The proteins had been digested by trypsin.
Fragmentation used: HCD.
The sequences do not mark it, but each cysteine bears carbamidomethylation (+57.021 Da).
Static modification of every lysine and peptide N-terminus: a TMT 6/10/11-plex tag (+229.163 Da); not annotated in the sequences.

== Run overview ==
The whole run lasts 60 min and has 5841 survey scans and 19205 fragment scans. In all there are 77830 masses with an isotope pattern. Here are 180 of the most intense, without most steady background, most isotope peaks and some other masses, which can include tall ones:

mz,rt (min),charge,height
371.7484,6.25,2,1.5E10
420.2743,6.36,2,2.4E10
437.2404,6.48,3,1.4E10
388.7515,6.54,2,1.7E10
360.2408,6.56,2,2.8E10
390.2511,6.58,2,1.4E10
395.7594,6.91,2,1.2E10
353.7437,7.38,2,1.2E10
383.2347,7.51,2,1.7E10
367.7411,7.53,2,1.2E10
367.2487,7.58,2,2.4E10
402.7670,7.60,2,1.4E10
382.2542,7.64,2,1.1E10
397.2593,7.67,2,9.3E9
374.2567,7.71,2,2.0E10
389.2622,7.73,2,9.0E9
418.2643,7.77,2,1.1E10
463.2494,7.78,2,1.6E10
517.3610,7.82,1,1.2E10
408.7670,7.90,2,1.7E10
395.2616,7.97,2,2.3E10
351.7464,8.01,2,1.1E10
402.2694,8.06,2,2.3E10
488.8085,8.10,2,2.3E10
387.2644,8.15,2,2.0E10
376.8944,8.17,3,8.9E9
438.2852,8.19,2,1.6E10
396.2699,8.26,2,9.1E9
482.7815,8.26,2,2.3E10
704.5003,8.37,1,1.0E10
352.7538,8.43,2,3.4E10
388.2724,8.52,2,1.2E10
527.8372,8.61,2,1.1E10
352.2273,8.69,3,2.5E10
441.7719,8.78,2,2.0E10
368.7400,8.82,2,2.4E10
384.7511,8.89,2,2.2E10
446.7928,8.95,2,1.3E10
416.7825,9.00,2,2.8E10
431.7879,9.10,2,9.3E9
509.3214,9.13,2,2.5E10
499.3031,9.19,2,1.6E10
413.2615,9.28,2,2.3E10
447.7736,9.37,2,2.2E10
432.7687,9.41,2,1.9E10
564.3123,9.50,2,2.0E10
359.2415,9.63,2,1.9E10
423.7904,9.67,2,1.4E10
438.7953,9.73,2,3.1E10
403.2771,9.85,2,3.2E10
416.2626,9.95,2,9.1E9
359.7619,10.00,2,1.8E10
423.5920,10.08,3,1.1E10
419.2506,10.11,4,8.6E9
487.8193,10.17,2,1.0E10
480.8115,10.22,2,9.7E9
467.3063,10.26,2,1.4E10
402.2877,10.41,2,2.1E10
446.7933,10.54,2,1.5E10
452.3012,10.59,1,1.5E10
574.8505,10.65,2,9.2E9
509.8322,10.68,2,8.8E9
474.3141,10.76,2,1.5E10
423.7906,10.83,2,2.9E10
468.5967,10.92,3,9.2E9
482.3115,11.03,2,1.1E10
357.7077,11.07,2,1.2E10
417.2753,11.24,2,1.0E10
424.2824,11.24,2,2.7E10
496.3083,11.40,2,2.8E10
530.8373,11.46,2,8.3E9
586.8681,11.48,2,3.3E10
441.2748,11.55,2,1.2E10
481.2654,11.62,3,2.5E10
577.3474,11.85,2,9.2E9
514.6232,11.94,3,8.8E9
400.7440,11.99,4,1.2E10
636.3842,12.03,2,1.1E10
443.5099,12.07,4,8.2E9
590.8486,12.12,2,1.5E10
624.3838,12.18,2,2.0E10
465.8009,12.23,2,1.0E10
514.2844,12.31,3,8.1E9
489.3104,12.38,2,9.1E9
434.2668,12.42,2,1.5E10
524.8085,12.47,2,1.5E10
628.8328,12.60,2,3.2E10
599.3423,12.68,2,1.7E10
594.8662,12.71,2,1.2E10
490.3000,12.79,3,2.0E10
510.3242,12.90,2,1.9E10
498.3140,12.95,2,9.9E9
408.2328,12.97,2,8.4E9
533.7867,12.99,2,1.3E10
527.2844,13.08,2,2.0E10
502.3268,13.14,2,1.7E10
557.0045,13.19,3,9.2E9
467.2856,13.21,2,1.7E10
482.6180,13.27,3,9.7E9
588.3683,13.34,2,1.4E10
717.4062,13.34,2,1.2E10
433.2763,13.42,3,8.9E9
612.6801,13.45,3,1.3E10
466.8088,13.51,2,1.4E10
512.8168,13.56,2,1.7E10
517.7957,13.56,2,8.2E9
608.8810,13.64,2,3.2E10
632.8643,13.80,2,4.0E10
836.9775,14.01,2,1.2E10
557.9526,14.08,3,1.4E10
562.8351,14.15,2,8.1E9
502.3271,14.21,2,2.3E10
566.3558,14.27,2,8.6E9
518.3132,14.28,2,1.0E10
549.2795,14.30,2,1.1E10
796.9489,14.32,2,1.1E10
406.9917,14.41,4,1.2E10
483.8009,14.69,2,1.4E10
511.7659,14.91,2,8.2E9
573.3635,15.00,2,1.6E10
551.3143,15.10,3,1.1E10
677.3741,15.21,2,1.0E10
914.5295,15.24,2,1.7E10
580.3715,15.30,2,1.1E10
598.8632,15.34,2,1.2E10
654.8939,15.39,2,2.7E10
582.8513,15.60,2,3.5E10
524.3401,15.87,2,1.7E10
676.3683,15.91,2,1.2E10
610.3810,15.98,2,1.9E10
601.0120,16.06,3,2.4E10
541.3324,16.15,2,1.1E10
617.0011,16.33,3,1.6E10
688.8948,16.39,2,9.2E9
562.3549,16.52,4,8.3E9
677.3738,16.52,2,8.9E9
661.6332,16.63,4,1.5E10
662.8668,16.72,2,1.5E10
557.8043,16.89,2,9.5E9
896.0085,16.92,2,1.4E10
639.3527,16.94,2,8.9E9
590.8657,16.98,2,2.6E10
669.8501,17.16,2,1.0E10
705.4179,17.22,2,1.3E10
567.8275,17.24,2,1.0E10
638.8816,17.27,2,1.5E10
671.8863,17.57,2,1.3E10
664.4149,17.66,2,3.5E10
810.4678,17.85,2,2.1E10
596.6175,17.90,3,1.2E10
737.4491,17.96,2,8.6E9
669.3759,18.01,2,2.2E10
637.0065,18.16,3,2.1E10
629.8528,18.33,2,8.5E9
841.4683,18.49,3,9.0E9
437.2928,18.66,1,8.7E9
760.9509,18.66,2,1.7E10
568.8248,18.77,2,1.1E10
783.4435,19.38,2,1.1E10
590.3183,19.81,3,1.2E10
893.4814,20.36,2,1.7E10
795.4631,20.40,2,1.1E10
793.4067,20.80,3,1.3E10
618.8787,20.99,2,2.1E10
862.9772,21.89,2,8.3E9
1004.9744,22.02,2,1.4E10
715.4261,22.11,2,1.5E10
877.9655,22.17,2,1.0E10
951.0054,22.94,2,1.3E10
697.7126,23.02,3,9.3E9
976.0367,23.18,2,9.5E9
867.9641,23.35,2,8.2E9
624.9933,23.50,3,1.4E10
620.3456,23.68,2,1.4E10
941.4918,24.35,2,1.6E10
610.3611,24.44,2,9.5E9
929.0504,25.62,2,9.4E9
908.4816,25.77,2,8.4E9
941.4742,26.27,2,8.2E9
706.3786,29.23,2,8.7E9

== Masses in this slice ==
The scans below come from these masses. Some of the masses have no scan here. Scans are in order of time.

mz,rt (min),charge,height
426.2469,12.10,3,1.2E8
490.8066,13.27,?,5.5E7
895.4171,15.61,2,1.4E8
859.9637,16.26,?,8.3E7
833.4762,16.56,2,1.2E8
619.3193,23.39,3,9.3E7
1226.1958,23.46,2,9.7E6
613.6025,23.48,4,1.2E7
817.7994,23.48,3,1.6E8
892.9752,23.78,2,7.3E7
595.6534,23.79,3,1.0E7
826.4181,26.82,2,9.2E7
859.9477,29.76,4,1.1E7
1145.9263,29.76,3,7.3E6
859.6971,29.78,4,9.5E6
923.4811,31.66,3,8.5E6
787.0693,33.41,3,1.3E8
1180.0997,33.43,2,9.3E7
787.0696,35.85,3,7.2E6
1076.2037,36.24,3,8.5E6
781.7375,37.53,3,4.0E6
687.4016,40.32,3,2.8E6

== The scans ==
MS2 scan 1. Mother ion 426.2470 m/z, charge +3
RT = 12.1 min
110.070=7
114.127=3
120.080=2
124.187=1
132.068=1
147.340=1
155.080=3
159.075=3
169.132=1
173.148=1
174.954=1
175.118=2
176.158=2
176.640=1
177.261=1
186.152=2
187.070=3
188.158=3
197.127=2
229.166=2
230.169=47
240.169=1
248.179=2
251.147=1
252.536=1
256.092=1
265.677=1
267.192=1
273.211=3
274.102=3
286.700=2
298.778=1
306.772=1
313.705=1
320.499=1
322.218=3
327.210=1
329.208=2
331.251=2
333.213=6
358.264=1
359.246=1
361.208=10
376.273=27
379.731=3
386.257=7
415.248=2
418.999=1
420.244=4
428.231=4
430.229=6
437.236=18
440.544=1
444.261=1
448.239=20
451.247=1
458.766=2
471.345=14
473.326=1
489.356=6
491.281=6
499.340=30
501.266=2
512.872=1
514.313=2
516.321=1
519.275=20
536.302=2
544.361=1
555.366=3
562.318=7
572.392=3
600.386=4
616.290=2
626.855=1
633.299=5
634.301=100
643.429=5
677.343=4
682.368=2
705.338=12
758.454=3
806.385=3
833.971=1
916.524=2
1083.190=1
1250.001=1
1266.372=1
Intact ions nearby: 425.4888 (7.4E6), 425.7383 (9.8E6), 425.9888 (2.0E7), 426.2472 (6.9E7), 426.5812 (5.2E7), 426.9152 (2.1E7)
Peak assignments:
* 376.273 = y1 +K
* 473.326 = y2 +P
* 572.392 = y3 +V
* 286.700 = y3²⁺
* 916.524 = y6 +ETN
* 458.766 = y6²⁺
* 361.208 = b1 +M
* 705.338 = b4 +ETN
* 358.264 = y1-H2O
* 359.246 = y1-NH3
* 555.366 = y3-NH3
* 333.213 = a1
* 677.343 = a4
* 420.244 = precursor-H2O³⁺
* 230.169 = intact tag
Ranked matches:
  METNVPK (confidence 0.55)

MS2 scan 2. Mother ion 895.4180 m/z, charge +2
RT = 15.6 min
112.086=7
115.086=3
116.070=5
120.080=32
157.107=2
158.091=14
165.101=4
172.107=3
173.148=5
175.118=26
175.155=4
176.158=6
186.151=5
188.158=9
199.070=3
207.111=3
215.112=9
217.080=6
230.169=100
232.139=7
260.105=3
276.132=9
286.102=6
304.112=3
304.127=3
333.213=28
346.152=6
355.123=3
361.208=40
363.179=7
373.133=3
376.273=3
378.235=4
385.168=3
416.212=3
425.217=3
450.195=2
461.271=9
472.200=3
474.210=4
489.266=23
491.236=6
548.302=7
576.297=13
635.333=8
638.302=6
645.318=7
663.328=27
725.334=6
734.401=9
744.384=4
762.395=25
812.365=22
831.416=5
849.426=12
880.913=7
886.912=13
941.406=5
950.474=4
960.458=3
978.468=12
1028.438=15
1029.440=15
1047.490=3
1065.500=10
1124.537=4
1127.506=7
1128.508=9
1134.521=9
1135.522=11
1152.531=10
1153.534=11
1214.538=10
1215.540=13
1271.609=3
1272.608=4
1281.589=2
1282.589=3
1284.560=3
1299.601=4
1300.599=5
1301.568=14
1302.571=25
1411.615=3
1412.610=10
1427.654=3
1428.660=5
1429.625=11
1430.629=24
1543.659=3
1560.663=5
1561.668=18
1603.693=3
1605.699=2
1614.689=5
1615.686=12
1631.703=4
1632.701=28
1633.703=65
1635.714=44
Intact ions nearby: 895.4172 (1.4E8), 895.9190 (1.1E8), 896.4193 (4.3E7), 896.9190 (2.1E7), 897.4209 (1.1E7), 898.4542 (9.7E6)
Peak assignments:
* 175.118 = y1 +R
* 232.139 = y2 +G
* 363.179 = y3 +M
* 491.236 = y4 +Q
* 638.302 = y5 +F
* 725.334 = y6 +S
* 812.365 = y7 +S
* 941.406 = y8 +E
* 1028.438 = y9 +S
* 1127.506 = y10 +V
* 1214.538 = y11 +S
* 1301.568 = y12 +S
* 1429.625 = y13 +Q
* 361.208 = b1 +M
* 489.266 = b2 +Q
* 576.297 = b3 +S
* 663.328 = b4 +S
* 762.395 = b5 +V
* 849.426 = b6 +S
* 978.468 = b7 +E
* 1065.500 = b8 +S
* 1152.531 = b9 +S
* 1299.601 = b10 +F
* 1427.654 = b11 +Q
* 157.107 = y1-H2O
* 158.091 = y1-NH3
* 215.112 = y2-NH3
* 346.152 = y3-NH3
* 474.210 = y4-NH3
* 1411.615 = y13-H2O
* 1412.610 = y13-NH3
* 645.318 = b4-H2O
* 744.384 = b5-H2O
* 831.416 = b6-H2O
* 960.458 = b7-H2O
* 1047.490 = b8-H2O
* 1134.521 = b9-H2O
* 1281.589 = b10-H2O
* 333.213 = a1
* 461.271 = a2
* 548.302 = a3
* 635.333 = a4
* 734.401 = a5
* 950.474 = a7
* 1124.537 = a9
* 1271.609 = a10
* 886.912 = precursor-NH3²⁺
* 199.070 = int SE-H2O
* 217.080 = int SE
* 260.105 = int QM
* 276.132 = int FQ
* 286.102 = int SES-H2O
* 304.112 = int SES
* 450.195 = int SSFQ
* 112.086 = imm(R-NH3)
* 120.080 = imm(F)
* 230.169 = intact tag
* 1029.440 = y9 isotope
* 1128.508 = y10 isotope
* 1135.522 = b9-H2O isotope
* 1153.534 = b9 isotope
* 1215.540 = y11 isotope
* 1282.589 = b10-H2O isotope
* 1300.599 = b10 isotope
Ranked matches:
  MQSSVSESSFQMGR (confidence 0.99)

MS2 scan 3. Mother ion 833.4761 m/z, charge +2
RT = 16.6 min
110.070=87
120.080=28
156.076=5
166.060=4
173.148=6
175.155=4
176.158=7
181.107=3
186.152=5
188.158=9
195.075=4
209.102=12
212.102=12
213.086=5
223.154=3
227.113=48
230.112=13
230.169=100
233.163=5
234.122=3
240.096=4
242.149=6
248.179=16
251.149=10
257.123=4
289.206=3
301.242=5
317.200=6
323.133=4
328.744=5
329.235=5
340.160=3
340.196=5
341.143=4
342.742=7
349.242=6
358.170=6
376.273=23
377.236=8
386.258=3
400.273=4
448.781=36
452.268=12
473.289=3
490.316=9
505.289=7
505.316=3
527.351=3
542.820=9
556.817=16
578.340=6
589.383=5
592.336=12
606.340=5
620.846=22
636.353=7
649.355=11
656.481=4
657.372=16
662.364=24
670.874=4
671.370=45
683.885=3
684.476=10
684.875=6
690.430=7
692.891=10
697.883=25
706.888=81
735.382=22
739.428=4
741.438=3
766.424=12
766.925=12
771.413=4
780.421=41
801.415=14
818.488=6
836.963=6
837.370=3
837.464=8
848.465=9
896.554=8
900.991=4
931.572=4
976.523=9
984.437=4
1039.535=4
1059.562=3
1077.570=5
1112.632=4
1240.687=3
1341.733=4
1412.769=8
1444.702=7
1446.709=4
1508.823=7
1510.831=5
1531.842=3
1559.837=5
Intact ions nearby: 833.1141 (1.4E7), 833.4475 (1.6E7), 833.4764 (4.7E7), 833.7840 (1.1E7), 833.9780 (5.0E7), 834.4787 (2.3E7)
Peak assignments:
* 376.273 = y1 +K
* 490.316 = y2 +N
* 589.383 = y3 +V
* 690.430 = y4 +T
* 818.488 = y5 +Q
* 931.572 = y6 +I
* 377.236 = b1 +F
* 505.289 = b2 +Q
* 606.340 = b3 +T
* 735.382 = b4 +E
* 848.465 = b5 +I
* 976.523 = b6 +Q
* 1077.570 = b7 +T
* 473.289 = y2-NH3
* 636.353 = y9-H2O²⁺
* 1059.562 = b7-H2O
* 349.242 = a1
* 578.340 = a3
* 120.080 = imm(F)
* 230.169 = intact tag
Ranked matches:
  FQTEIQTVNK (confidence 0.99)

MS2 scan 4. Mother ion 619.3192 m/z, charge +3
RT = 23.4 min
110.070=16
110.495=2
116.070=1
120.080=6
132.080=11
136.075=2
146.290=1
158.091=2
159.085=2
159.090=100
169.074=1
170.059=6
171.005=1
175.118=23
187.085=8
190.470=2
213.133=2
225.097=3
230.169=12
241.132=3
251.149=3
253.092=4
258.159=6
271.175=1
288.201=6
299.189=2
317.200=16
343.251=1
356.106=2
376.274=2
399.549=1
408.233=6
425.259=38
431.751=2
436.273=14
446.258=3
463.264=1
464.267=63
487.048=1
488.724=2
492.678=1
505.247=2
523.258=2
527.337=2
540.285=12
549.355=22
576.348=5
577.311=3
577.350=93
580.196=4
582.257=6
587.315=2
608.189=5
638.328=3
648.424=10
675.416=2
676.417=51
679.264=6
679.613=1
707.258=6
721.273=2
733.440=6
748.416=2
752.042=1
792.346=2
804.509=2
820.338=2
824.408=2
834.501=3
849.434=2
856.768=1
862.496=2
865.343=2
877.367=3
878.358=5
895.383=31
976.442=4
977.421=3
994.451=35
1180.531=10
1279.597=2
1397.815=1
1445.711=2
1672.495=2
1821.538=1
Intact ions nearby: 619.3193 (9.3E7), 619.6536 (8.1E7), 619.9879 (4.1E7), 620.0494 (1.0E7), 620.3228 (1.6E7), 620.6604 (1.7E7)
Peak assignments:
* 175.118 = y1 +R
* 288.201 = y2 +L
* 425.259 = y3 +H
* 213.133 = y3²⁺
* 540.285 = y4 +D
* 895.383 = y7 +N[Ammonia-loss]EE
* 994.451 = y8 +V
* 1180.531 = y9 +W
* 1279.597 = y10 +V
* 317.200 = b1 +S
* 464.267 = b2 +F
* 577.350 = b3 +L
* 676.417 = b4 +V
* 862.496 = b5 +W
* 158.091 = y1-NH3
* 271.175 = y2-NH3
* 408.233 = y3-NH3
* 523.258 = y4-NH3
* 877.367 = y7-H2O
* 878.358 = y7-NH3
* 976.442 = y8-H2O
* 977.421 = y8-NH3
* 488.724 = y8-H2O²⁺
* 582.257 = y9-NH3²⁺
* 446.258 = b2-H2O
* 436.273 = a2
* 549.355 = a3
* 648.424 = a4
* 834.501 = a5
* 225.097 = int DH-CO
* 251.149 = int HL
* 253.092 = int DH
* 356.106 = int N[Ammonia-loss]EE
* 110.070 = imm(H)
* 120.080 = imm(F)
* 159.090 = imm(W)
* 230.169 = intact tag
Ranked matches:
  SFLVWVN[Ammonia-loss]EEDHLR (confidence 0.70)

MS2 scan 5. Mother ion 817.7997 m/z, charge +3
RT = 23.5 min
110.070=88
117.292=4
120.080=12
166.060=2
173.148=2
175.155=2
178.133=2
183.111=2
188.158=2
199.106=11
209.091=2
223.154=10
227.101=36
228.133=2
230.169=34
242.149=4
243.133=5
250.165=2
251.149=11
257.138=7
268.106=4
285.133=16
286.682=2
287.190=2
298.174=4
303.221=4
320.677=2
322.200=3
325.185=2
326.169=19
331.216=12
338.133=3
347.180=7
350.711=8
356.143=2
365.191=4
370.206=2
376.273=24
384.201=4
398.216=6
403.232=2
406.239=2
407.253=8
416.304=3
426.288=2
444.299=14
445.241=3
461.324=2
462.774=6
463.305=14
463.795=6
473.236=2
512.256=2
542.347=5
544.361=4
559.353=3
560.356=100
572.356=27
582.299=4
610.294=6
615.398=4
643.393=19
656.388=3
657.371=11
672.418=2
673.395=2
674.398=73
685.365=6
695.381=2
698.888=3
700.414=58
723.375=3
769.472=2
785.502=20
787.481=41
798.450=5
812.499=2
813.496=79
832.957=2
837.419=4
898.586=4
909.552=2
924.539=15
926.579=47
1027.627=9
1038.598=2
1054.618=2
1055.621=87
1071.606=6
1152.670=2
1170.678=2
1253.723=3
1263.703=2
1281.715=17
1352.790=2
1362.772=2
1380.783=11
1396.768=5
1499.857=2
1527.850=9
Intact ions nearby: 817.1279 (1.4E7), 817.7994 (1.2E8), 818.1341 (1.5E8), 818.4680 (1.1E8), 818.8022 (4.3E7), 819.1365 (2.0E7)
Peak assignments:
* 376.273 = y1 +K
* 463.305 = y2 +S
* 560.356 = y3 +P
* 674.398 = y4 +N
* 787.481 = y5 +L
* 924.539 = y6 +H
* 462.774 = y6²⁺
* 1071.606 = y7 +F
* 1170.678 = y8 +V
* 1396.768 = y10 +PE
* 698.888 = y10²⁺
* 331.216 = b1 +T
* 444.299 = b2 +L
* 572.356 = b3 +Q
* 643.393 = b4 +A
* 700.414 = b5 +G
* 813.496 = b6 +L
* 926.579 = b7 +L
* 1055.621 = b8 +E
* 1152.670 = b9 +P
* 1281.715 = b10 +E
* 1380.783 = b11 +V
* 1527.850 = b12 +F
* 832.957 = b13²⁺ +H
* 542.347 = y3-H2O
* 656.388 = y4-H2O
* 657.371 = y4-NH3
* 769.472 = y5-H2O
* 426.288 = b2-H2O
* 909.552 = b7-NH3
* 1038.598 = b8-NH3
* 1263.703 = b10-H2O
* 1362.772 = b11-H2O
* 303.221 = a1
* 416.304 = a2
* 544.361 = a3
* 615.398 = a4
* 672.418 = a5
* 785.502 = a6
* 898.586 = a7
* 1027.627 = a8
* 1253.723 = a10
* 1352.790 = a11
* 1499.857 = a12
* 199.106 = int EP-CO
* 209.091 = int EP-H2O
* 223.154 = int HL-CO
* 227.101 = int EP
* 228.133 = int LN
* 242.149 = int LQ
* 243.133 = int LE
* 251.149 = int HL
* 257.138 = int FH-CO
* 285.133 = int FH
* 325.185 = int LNP
* 326.169 = int PEV
* 338.133 = int EPE-H2O
* 356.143 = int EPE
* 365.191 = int HLN
* 370.206 = int LQAG
* 384.201 = int VFH
* 398.216 = int FHL
* 473.236 = int PEVF
* 512.256 = int FHLN
* 610.294 = int PEVFH
* 723.375 = int PEVFHL
* 110.070 = imm(H)
* 120.080 = imm(F)
* 230.169 = intact tag
Ranked matches:
  TLQAGLLEPEVFHLNPSK (confidence 0.99)

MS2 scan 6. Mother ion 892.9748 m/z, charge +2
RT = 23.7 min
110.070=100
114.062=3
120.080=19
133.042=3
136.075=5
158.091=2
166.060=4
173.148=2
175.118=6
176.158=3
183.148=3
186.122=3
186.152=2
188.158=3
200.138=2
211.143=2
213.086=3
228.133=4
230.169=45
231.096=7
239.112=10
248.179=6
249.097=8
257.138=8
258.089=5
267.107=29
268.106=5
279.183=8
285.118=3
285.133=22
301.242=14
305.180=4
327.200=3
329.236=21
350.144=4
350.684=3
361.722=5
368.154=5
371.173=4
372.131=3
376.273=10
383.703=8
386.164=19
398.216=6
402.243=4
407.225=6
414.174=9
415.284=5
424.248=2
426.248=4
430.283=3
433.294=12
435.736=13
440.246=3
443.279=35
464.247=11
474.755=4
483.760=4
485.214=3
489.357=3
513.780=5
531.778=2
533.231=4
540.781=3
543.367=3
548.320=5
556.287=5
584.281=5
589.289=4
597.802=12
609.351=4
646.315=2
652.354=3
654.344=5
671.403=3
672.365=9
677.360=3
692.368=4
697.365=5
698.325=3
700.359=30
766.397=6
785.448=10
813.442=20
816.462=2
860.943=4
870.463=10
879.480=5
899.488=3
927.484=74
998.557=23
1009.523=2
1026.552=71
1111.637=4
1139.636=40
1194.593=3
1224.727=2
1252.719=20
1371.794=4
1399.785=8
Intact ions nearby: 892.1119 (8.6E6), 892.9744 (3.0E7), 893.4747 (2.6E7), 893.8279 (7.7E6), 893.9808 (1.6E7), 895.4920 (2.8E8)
Peak assignments:
* 386.164 = y3 +HET
* 533.231 = y4 +F
* 646.315 = y5 +L
* 329.236 = b1 +V
* 443.279 = b2 +N
* 700.359 = b4 +PC
* 813.442 = b5 +I
* 870.463 = b6 +G
* 927.484 = b7 +G
* 1026.552 = b8 +V
* 1139.636 = b9 +I
* 1252.719 = b10 +L
* 1399.785 = b11 +F
* 231.096 = y2-H2O
* 368.154 = y3-H2O
* 426.248 = b2-NH3
* 1009.523 = b8-NH3
* 301.242 = a1
* 415.284 = a2
* 672.365 = a4
* 785.448 = a5
* 899.488 = a7
* 998.557 = a8
* 1111.637 = a9
* 1224.727 = a10
* 1371.794 = a11
* 228.133 = int IGG
* 239.112 = int HE-CO
* 249.097 = int HE-H2O
* 257.138 = int FH-CO
* 258.089 = int PC
* 267.107 = int HE
* 285.133 = int FH
* 327.200 = int IGGV
* 371.173 = int PCI
* 372.131 = int NPC
* 398.216 = int LFH
* 414.174 = int FHE
* 485.214 = int NPCI
* 584.281 = int PCIGGV
* 110.070 = imm(H)
* 120.080 = imm(F)
* 133.042 = imm(C(cam))
* 230.169 = intact tag
Ranked matches:
  VNPCIGGVILFHET (confidence 0.99)

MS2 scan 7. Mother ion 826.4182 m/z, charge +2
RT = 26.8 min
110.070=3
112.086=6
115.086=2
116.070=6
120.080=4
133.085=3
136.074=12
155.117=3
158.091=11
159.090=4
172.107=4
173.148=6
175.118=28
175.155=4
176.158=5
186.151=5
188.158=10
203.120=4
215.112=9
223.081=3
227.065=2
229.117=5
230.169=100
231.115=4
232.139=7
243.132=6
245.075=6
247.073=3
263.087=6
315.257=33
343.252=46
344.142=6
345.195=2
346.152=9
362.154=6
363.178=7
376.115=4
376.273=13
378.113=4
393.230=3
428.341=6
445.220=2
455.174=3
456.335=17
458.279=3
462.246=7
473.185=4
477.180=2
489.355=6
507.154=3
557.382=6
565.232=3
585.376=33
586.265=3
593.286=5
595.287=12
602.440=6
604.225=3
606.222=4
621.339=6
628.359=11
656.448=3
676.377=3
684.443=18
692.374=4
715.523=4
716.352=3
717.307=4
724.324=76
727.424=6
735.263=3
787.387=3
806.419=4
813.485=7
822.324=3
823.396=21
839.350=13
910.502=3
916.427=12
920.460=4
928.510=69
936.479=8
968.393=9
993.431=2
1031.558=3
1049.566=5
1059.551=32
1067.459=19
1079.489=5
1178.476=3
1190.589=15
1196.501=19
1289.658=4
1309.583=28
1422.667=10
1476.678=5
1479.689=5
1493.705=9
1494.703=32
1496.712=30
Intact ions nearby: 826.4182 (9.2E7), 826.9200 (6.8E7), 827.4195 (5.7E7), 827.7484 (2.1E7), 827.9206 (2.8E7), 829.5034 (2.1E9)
Peak assignments:
* 175.118 = y1 +R
* 232.139 = y2 +G
* 363.178 = y3 +M
* 462.246 = y4 +V
* 593.286 = y5 +M
* 724.324 = y6 +M
* 839.350 = y7 +D
* 968.393 = y8 +E
* 1067.459 = y9 +V
* 1196.501 = y10 +E
* 1309.583 = y11 +I
* 343.252 = b1 +L
* 456.335 = b2 +I
* 585.376 = b3 +E
* 684.443 = b4 +V
* 813.485 = b5 +E
* 928.510 = b6 +D
* 1059.551 = b7 +M
* 1190.589 = b8 +M
* 1289.658 = b9 +V
* 158.091 = y1-NH3
* 215.112 = y2-NH3
* 346.152 = y3-NH3
* 445.220 = y4-NH3
* 822.324 = y7-NH3
* 910.502 = b6-H2O
* 315.257 = a1
* 428.341 = a2
* 557.382 = a3
* 656.448 = a4
* 1031.558 = a7
* 203.120 = int MV-CO
* 227.065 = int ED-H2O
* 229.117 = int EV
* 231.115 = int MV
* 243.132 = int IE
* 245.075 = int ED
* 247.073 = int DM
* 263.087 = int MM
* 344.142 = int VED
* 362.154 = int MMV
* 376.115 = int EDM
* 378.113 = int DMM
* 473.185 = int EVED
* 477.180 = int DMMV
* 507.154 = int EDMM
* 112.086 = imm(R-NH3)
* 230.169 = intact tag
Ranked matches:
  LIEVEDMMVMGR (confidence 0.99)

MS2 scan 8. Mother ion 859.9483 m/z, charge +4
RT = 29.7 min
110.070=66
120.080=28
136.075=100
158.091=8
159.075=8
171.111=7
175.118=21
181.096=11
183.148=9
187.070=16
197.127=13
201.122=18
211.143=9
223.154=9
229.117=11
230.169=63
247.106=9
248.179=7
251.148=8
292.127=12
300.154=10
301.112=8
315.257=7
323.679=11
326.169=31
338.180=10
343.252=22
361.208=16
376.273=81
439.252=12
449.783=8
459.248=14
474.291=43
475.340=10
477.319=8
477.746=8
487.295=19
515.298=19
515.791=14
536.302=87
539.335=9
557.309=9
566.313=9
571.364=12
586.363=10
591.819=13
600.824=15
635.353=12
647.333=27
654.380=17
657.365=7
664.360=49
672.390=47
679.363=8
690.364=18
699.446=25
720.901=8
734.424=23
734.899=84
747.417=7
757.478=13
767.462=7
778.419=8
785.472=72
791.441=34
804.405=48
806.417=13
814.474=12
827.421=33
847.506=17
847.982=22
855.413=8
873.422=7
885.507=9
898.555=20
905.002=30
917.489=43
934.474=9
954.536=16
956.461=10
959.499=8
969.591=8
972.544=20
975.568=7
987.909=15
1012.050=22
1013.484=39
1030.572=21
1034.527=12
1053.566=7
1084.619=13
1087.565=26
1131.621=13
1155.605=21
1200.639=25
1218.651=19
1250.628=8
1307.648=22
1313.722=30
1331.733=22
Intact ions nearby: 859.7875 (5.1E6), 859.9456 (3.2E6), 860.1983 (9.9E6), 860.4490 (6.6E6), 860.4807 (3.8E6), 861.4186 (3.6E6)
Peak assignments:
* 376.273 = y1 +K
* 536.302 = y2 +C
* 664.360 = y3 +Q
* 827.421 = y4 +Y
* 956.461 = y5 +E
* 1013.484 = y6 +G
* 343.252 = b1 +I
* 474.291 = b2 +M
* 690.364 = b4 +SE
* 804.405 = b5 +N
* 917.489 = b6 +L
* 1030.572 = b7 +L
* 1131.621 = b8 +T
* 1218.651 = b9 +S
* 1331.733 = b10 +I
* 734.899 = b11²⁺ +H
* 791.441 = b12²⁺ +I
* 847.982 = b13²⁺ +L
* 905.002 = b14²⁺ +N
* 954.536 = b15²⁺ +V
* 1012.050 = b16²⁺ +D
* 1155.605 = b19²⁺ +TAD
* 647.333 = y3-NH3
* 1200.639 = b9-H2O
* 1313.722 = b10-H2O
* 1053.566 = b17-H2O²⁺
* 315.257 = a1
* 159.075 = int AD-CO
* 171.111 = int IG
* 187.070 = int AD
* 201.122 = int SI
* 223.154 = int IH-CO
* 229.117 = int DI
* 251.148 = int IH
* 292.127 = int YQ
* 300.154 = int ADI
* 338.180 = int SIH
* 110.070 = imm(H)
* 136.075 = imm(Y)
* 230.169 = intact tag
Ranked matches:
  IMSENLLTSIHILNVDTADIGEYQCK with an M+1 precursor (confidence 0.99)

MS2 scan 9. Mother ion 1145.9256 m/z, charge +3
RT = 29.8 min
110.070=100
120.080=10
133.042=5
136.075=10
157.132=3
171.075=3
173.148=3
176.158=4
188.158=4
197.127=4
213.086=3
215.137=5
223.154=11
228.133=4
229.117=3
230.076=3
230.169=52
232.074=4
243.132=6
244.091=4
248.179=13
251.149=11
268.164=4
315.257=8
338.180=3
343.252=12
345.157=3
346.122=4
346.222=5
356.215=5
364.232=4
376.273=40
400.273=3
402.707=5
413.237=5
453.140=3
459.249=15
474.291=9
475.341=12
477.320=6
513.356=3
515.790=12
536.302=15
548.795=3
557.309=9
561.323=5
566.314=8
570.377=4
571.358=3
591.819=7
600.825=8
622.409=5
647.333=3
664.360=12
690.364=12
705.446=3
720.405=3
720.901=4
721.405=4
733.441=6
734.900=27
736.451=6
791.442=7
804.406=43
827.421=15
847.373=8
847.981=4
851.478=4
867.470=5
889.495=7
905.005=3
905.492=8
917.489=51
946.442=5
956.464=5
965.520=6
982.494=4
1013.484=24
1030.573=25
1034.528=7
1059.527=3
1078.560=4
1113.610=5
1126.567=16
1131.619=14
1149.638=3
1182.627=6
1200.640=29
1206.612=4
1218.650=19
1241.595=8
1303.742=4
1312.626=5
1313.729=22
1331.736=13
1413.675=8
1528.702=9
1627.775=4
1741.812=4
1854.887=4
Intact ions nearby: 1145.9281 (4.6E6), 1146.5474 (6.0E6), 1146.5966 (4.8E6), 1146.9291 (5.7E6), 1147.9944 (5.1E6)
Peak assignments:
* 376.273 = y1 +K
* 536.302 = y2 +C
* 664.360 = y3 +Q
* 827.421 = y4 +Y
* 956.464 = y5 +E
* 1013.484 = y6 +G
* 1126.567 = y7 +I
* 1241.595 = y8 +D
* 1312.626 = y9 +A
* 1413.675 = y10 +T
* 1528.702 = y11 +D
* 1627.775 = y12 +V
* 1741.812 = y13 +N
* 1854.887 = y14 +L
* 343.252 = b1 +I
* 474.291 = b2 +M
* 561.323 = b3 +S
* 690.364 = b4 +E
* 804.406 = b5 +N
* 917.489 = b6 +L
* 1030.573 = b7 +L
* 1131.619 = b8 +T
* 1218.650 = b9 +S
* 1331.736 = b10 +I
* 734.900 = b11²⁺ +H
* 791.442 = b12²⁺ +I
* 847.981 = b13²⁺ +L
* 905.005 = b14²⁺ +N
* 647.333 = y3-NH3
* 1113.610 = b8-H2O
* 1200.640 = b9-H2O
* 1313.729 = b10-H2O
* 315.257 = a1
* 889.495 = a6
* 1303.742 = a10
* 197.127 = int LT-H2O
* 215.137 = int LT
* 223.154 = int IH-CO
* 228.133 = int NL
* 229.117 = int DI
* 244.091 = int EN
* 251.149 = int IH
* 338.180 = int SIH
* 364.232 = int IHI
* 110.070 = imm(H)
* 133.042 = imm(C(cam))
* 136.075 = imm(Y)
* 230.169 = intact tag
Ranked matches:
  IMSENLLTSIHILNVDTADIGEYQCK (confidence 0.99)

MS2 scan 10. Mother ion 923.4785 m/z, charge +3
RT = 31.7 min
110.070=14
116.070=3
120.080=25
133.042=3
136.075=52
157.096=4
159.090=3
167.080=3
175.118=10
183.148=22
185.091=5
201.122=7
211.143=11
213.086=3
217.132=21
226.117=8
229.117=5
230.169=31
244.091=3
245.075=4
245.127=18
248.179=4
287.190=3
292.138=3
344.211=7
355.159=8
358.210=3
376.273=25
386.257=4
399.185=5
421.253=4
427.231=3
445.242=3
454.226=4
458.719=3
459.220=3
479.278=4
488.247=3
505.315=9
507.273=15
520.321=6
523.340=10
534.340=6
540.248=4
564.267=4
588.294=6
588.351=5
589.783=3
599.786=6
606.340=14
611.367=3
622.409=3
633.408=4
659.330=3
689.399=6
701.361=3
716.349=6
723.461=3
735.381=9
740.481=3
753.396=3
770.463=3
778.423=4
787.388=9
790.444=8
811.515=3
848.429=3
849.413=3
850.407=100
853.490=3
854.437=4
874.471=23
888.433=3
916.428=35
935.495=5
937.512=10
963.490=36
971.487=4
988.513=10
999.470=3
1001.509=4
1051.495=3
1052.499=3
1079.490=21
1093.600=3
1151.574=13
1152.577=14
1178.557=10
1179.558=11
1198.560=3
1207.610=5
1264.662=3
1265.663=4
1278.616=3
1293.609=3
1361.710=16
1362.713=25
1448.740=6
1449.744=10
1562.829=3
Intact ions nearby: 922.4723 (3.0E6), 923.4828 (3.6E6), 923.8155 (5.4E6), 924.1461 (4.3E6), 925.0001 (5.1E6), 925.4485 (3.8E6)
Peak assignments:
* 175.118 = y1 +R
* 421.253 = y3 +FV
* 520.321 = y4 +V
* 874.471 = y7 +PQE
* 988.513 = y8 +N
* 1151.574 = y9 +Y
* 1264.662 = y10 +I
* 1361.710 = y11 +P
* 1448.740 = y12 +S
* 344.211 = b1 +N
* 507.273 = b2 +Y
* 606.340 = b3 +V
* 735.381 = b4 +E
* 850.407 = b5 +D
* 963.490 = b6 +I
* 1207.610 = b8 +PF
* 971.487 = y8-NH3
* 479.278 = a2
* 935.495 = a6
* 355.159 = int PQE
* 358.210 = int IPF
* 445.242 = int PFLS
* 454.226 = int PQEV
* 488.247 = int PIYN
* 120.080 = imm(F)
* 136.075 = imm(Y)
* 230.169 = intact tag
* 1152.577 = y9 isotope
* 1265.663 = y10 isotope
* 1362.713 = y11 isotope
* 1449.744 = y12 isotope
Ranked matches:
  NYVEDIPFLSPIYNPQEVFVR (confidence 0.99)

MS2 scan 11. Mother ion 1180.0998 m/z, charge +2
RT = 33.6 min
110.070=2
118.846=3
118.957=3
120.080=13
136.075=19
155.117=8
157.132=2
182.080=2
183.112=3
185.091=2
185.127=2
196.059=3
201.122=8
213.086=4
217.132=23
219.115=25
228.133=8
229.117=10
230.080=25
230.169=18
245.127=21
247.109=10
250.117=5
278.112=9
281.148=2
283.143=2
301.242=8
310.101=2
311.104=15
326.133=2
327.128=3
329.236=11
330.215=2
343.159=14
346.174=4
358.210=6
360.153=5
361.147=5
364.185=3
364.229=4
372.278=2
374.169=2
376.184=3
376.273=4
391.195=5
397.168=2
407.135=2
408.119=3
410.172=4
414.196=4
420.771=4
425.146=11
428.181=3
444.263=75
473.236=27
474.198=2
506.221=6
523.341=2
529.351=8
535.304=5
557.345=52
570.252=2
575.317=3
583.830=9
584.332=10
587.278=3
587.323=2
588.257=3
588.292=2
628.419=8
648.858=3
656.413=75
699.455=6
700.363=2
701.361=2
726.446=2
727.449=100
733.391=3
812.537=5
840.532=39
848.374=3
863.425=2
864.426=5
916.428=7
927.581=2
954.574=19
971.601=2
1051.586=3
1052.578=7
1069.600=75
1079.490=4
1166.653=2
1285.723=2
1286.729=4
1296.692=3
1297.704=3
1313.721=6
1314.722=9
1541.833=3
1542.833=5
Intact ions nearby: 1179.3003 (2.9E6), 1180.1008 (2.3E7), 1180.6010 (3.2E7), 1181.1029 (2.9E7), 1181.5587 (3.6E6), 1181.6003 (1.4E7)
Peak assignments:
* 182.080 = y1 +Y
* 281.148 = y2 +V
* 428.181 = y3 +M[Oxidation]
* 329.236 = b1 +V
* 444.263 = b2 +D
* 557.345 = b3 +I
* 656.413 = b4 +V
* 727.449 = b5 +A
* 840.532 = b6 +I
* 954.574 = b7 +N
* 1069.600 = b8 +D
* 1166.653 = b9 +P
* 1313.721 = b10 +F
* 1541.833 = b12 +ID
* 364.185 = y3-CH4SO
* 410.172 = y3-H2O
* 1051.586 = b8-H2O
* 1052.578 = b8-NH3
* 1296.692 = b10-NH3
* 301.242 = a1
* 529.351 = a3
* 628.419 = a4
* 699.455 = a5
* 812.537 = a6
* 1285.723 = a10
* 157.132 = int AI-CO
* 185.091 = int DP-CO
* 185.127 = int AI
* 201.122 = int DI-CO
* 213.086 = int DP
* 217.132 = int PF-CO
* 219.115 = int M[Oxidation]V-CO
* 228.133 = int IN
* 229.117 = int DI
* 245.127 = int PF
* 247.109 = int M[Oxidation]V
* 250.117 = int NY-CO
* 278.112 = int NY
* 311.104 = int YM[Oxidation]
* 327.128 = int NDP
* 343.159 = int IND
* 358.210 = int PFI
* 360.153 = int DPF
* 376.184 = int FID
* 391.195 = int LNY
* 414.196 = int AIND
* 425.146 = int NYM[Oxidation]
* 473.236 = int DPFI
* 474.198 = int NDPF
* 506.221 = int DLNY
* 700.363 = int PFIDLN
* 120.080 = imm(F)
* 136.075 = imm(Y)
* 230.169 = intact tag
* 1297.704 = b10-NH3 isotope
* 1314.722 = b10 isotope
Ranked matches:
  VDIVAINDPFIDLNYM[Oxidation]VY (confidence 0.99)

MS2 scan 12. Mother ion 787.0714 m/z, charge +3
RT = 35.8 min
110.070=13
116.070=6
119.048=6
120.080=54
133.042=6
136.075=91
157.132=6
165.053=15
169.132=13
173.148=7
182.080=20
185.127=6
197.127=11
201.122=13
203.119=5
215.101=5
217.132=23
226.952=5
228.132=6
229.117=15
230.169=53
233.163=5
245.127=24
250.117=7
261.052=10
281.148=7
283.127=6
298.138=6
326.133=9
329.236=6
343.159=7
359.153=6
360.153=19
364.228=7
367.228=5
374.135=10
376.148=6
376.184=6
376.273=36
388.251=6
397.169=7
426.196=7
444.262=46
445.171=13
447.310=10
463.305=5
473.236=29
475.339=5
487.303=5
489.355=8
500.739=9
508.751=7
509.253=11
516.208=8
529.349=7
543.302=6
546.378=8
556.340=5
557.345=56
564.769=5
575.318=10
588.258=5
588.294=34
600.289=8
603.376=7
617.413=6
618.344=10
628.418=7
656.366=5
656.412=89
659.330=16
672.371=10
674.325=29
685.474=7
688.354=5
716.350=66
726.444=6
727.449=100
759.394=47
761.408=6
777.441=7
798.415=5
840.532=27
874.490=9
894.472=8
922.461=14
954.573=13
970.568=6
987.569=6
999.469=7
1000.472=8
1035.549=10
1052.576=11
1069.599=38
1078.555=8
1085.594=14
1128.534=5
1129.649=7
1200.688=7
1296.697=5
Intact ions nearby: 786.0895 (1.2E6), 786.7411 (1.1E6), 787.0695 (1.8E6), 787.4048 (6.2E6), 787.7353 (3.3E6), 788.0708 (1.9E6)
Same neutral mass as scan 11, at another charge, but 2 min later. Recurring here: that scan's b3, b4, b5, b6, b7, b8, y1 and y2.
Peak assignments:
* 182.080 = y1 +Y
* 281.148 = y2 +V
* 329.236 = b1 +V
* 444.262 = b2 +D
* 557.345 = b3 +I
* 656.412 = b4 +V
* 727.449 = b5 +A
* 840.532 = b6 +I
* 954.573 = b7 +N
* 1069.599 = b8 +D
* 1052.576 = b8-NH3
* 1296.697 = b10-NH3
* 529.349 = a3
* 628.418 = a4
* 343.159 = int IND
* 360.153 = int DPF
* 376.184 = int FID
* 473.236 = int DPFI
* 120.080 = imm(F)
* 136.075 = imm(Y)
* 230.169 = intact tag
Ranked matches:
  VDIVAINDPFIDLNYM[Oxidation]VY (confidence 0.70)
  VDIVAINDP[Oxidation]FIDLNYMVY (confidence 0.25)
The site of the modification is ambiguous.

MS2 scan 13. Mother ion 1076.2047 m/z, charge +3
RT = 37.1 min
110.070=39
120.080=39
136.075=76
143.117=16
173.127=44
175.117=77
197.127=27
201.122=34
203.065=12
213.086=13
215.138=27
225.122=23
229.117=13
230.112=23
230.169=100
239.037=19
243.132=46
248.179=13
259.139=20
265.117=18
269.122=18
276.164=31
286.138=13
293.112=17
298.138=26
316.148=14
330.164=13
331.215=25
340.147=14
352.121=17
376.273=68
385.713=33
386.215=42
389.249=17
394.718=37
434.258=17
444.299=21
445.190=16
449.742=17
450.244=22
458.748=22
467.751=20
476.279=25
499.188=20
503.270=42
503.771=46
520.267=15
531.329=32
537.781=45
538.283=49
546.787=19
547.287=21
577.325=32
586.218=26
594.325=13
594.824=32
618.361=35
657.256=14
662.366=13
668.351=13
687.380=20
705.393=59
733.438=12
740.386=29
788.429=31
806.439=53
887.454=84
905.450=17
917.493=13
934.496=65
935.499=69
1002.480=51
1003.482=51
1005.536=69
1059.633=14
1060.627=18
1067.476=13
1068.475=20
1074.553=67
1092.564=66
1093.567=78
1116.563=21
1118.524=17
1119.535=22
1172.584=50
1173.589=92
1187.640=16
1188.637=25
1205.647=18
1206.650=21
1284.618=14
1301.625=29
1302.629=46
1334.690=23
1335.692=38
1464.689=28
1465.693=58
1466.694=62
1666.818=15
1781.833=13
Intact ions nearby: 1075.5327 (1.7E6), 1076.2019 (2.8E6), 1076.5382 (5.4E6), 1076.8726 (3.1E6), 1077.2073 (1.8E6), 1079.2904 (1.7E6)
Peak assignments:
* 175.117 = y1 +R
* 276.164 = y2 +T
* 389.249 = y3 +I
* 476.279 = y4 +S
* 577.325 = y5 +T
* 740.386 = y6 +Y
* 887.454 = y7 +F
* 1002.480 = y8 +D
* 1172.584 = y10 +GI
* 1301.625 = y11 +E
* 1464.689 = y12 +Y
* 331.215 = b1 +T
* 444.299 = b2 +L
* 531.329 = b3 +S
* 618.361 = b4 +S
* 705.393 = b5 +S
* 806.439 = b6 +T
* 934.496 = b7 +Q
* 1005.536 = b8 +A
* 1092.564 = b9 +S
* 1205.647 = b10 +I
* 1334.690 = b11 +E
* 259.139 = y2-NH3
* 687.380 = b5-H2O
* 788.429 = b6-H2O
* 1074.553 = b9-H2O
* 1187.640 = b10-H2O
* 286.138 = int GID
* 298.138 = int IDS-H2O
* 316.148 = int IDS
* 330.164 = int SIE
* 445.190 = int EIDS
* 120.080 = imm(F)
* 136.075 = imm(Y)
* 230.169 = intact tag
* 935.499 = b7 isotope
* 1003.482 = y8 isotope
* 1093.567 = b9 isotope
* 1206.650 = b10 isotope
* 1302.629 = y11 isotope
Ranked matches:
  TLSSSTQASIEIDSLYEGIDFYTSITR (confidence 0.99)

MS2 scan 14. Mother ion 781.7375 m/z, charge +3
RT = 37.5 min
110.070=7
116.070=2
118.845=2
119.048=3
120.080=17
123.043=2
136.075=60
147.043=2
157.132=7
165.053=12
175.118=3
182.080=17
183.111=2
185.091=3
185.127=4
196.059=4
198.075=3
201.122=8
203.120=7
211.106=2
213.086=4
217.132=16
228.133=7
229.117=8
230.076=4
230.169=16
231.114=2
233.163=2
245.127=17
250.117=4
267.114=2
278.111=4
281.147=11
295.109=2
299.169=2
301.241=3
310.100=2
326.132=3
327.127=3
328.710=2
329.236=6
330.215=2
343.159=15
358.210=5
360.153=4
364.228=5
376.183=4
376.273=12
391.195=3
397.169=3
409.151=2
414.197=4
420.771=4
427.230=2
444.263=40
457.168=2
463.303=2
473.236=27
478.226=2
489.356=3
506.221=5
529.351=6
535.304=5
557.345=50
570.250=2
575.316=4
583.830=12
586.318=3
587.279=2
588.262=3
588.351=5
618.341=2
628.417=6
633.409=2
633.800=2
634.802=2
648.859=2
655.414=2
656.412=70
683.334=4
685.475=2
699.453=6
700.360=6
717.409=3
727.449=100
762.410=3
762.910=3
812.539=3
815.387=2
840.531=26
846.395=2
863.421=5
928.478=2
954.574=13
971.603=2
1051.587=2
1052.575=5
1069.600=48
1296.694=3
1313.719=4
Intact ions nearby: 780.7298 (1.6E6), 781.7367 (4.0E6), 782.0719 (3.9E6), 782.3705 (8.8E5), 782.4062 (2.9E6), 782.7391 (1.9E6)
Compared with scan 11, this peptide measures about 15.99 Da lighter. Recurring here: scan 11's b4, b5, b6, b7, b8, b10, y1 and y2.
Peak assignments:
* 182.080 = y1 +Y
* 281.147 = y2 +V
* 329.236 = b1 +V
* 444.263 = b2 +D
* 557.345 = b3 +I
* 656.412 = b4 +V
* 727.449 = b5 +A
* 840.531 = b6 +I
* 954.574 = b7 +N
* 1069.600 = b8 +D
* 1313.719 = b10 +PF
* 1051.587 = b8-H2O
* 1052.575 = b8-NH3
* 1296.694 = b10-NH3
* 301.241 = a1
* 529.351 = a3
* 628.417 = a4
* 699.453 = a5
* 812.539 = a6
* 157.132 = int AI-CO
* 185.091 = int DP-CO
* 185.127 = int AI
* 201.122 = int DI-CO
* 203.120 = int MV-CO
* 213.086 = int DP
* 217.132 = int PF-CO
* 228.133 = int IN
* 229.117 = int DI
* 230.076 = int ND
* 231.114 = int MV
* 245.127 = int PF
* 250.117 = int NY-CO
* 267.114 = int YM-CO
* 278.111 = int NY
* 295.109 = int YM
* 299.169 = int AIN
* 327.127 = int NDP
* 343.159 = int IND
* 358.210 = int PFI
* 360.153 = int DPF
* 376.183 = int FID
* 391.195 = int LNY
* 409.151 = int NYM
* 414.197 = int AIND
* 473.236 = int DPFI
* 506.221 = int DLNY
* 586.318 = int PFIDL
* 700.360 = int PFIDLN
* 120.080 = imm(F)
* 136.075 = imm(Y)
* 230.169 = intact tag
Ranked matches:
  VDIVAINDPFIDLNYMVY (confidence 0.99)

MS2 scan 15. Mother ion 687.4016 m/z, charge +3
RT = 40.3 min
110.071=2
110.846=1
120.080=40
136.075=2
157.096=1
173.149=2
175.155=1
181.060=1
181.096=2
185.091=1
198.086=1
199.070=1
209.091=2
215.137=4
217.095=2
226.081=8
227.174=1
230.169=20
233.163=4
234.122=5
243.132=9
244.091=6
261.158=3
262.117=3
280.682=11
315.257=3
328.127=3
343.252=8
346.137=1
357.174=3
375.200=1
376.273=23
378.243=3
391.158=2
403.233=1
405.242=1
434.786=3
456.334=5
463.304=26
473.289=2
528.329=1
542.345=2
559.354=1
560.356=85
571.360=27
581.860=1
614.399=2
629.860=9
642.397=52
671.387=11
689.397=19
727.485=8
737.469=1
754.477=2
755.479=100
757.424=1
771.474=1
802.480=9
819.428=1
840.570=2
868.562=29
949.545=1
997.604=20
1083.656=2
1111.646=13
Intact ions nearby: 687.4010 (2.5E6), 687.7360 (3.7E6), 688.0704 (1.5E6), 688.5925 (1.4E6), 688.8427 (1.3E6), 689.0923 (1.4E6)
Peak assignments:
* 376.273 = y1 +K
* 463.304 = y2 +S
* 560.356 = y3 +P
* 280.682 = y3²⁺
* 689.397 = y4 +E
* 802.480 = y5 +L
* 949.545 = y6 +F
* 343.252 = b1 +L
* 456.334 = b2 +I
* 571.360 = b3 +D
* 642.397 = b4 +A
* 755.479 = b5 +L
* 868.562 = b6 +I
* 997.604 = b7 +E
* 1111.646 = b8 +N
* 542.345 = y3-H2O
* 671.387 = y4-H2O
* 737.469 = b5-H2O
* 315.257 = a1
* 614.399 = a4
* 727.485 = a5
* 840.570 = a6
* 1083.656 = a8
* 157.096 = int PS-CO
* 185.091 = int PS
* 215.137 = int IE-CO
* 226.081 = int EN-H2O
* 227.174 = int LI
* 233.163 = int FL-CO
* 234.122 = int NF-CO
* 243.132 = int IE
* 244.091 = int EN
* 261.158 = int FL
* 262.117 = int NF
* 357.174 = int IEN
* 375.200 = int NFL
* 391.158 = int ENF
* 120.080 = imm(F)
* 230.169 = intact tag
Ranked matches:
  LIDALIENFLEPSK (confidence 0.99)

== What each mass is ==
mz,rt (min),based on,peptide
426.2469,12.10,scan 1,METNVPK (uncertain)
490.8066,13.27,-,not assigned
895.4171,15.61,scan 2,MQSSVSESSFQMGR
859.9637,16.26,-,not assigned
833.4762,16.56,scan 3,FQTEIQTVNK
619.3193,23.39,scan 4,SFLVWVN[Ammonia-loss]EEDHLR (uncertain)
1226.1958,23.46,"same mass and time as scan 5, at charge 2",TLQAGLLEPEVFHLNPSK
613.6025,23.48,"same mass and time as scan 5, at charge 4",TLQAGLLEPEVFHLNPSK
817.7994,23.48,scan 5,TLQAGLLEPEVFHLNPSK
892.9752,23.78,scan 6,VNPCIGGVILFHET
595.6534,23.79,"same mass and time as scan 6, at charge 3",VNPCIGGVILFHET
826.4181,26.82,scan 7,LIEVEDMMVMGR
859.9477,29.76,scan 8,IMSENLLTSIHILNVDTADIGEYQCK with an M+1 precursor
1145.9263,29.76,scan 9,IMSENLLTSIHILNVDTADIGEYQCK
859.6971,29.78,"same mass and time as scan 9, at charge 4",IMSENLLTSIHILNVDTADIGEYQCK
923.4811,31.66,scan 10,NYVEDIPFLSPIYNPQEVFVR
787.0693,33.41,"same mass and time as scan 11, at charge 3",VDIVAINDPFIDLNYM[Oxidation]VY
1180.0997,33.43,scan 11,VDIVAINDPFIDLNYM[Oxidation]VY
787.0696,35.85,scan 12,VDIVAINDPFIDLNYM[Oxidation]VY (site uncertain)
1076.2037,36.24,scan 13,TLSSSTQASIEIDSLYEGIDFYTSITR
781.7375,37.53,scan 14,VDIVAINDPFIDLNYMVY
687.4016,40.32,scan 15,LIDALIENFLEPSK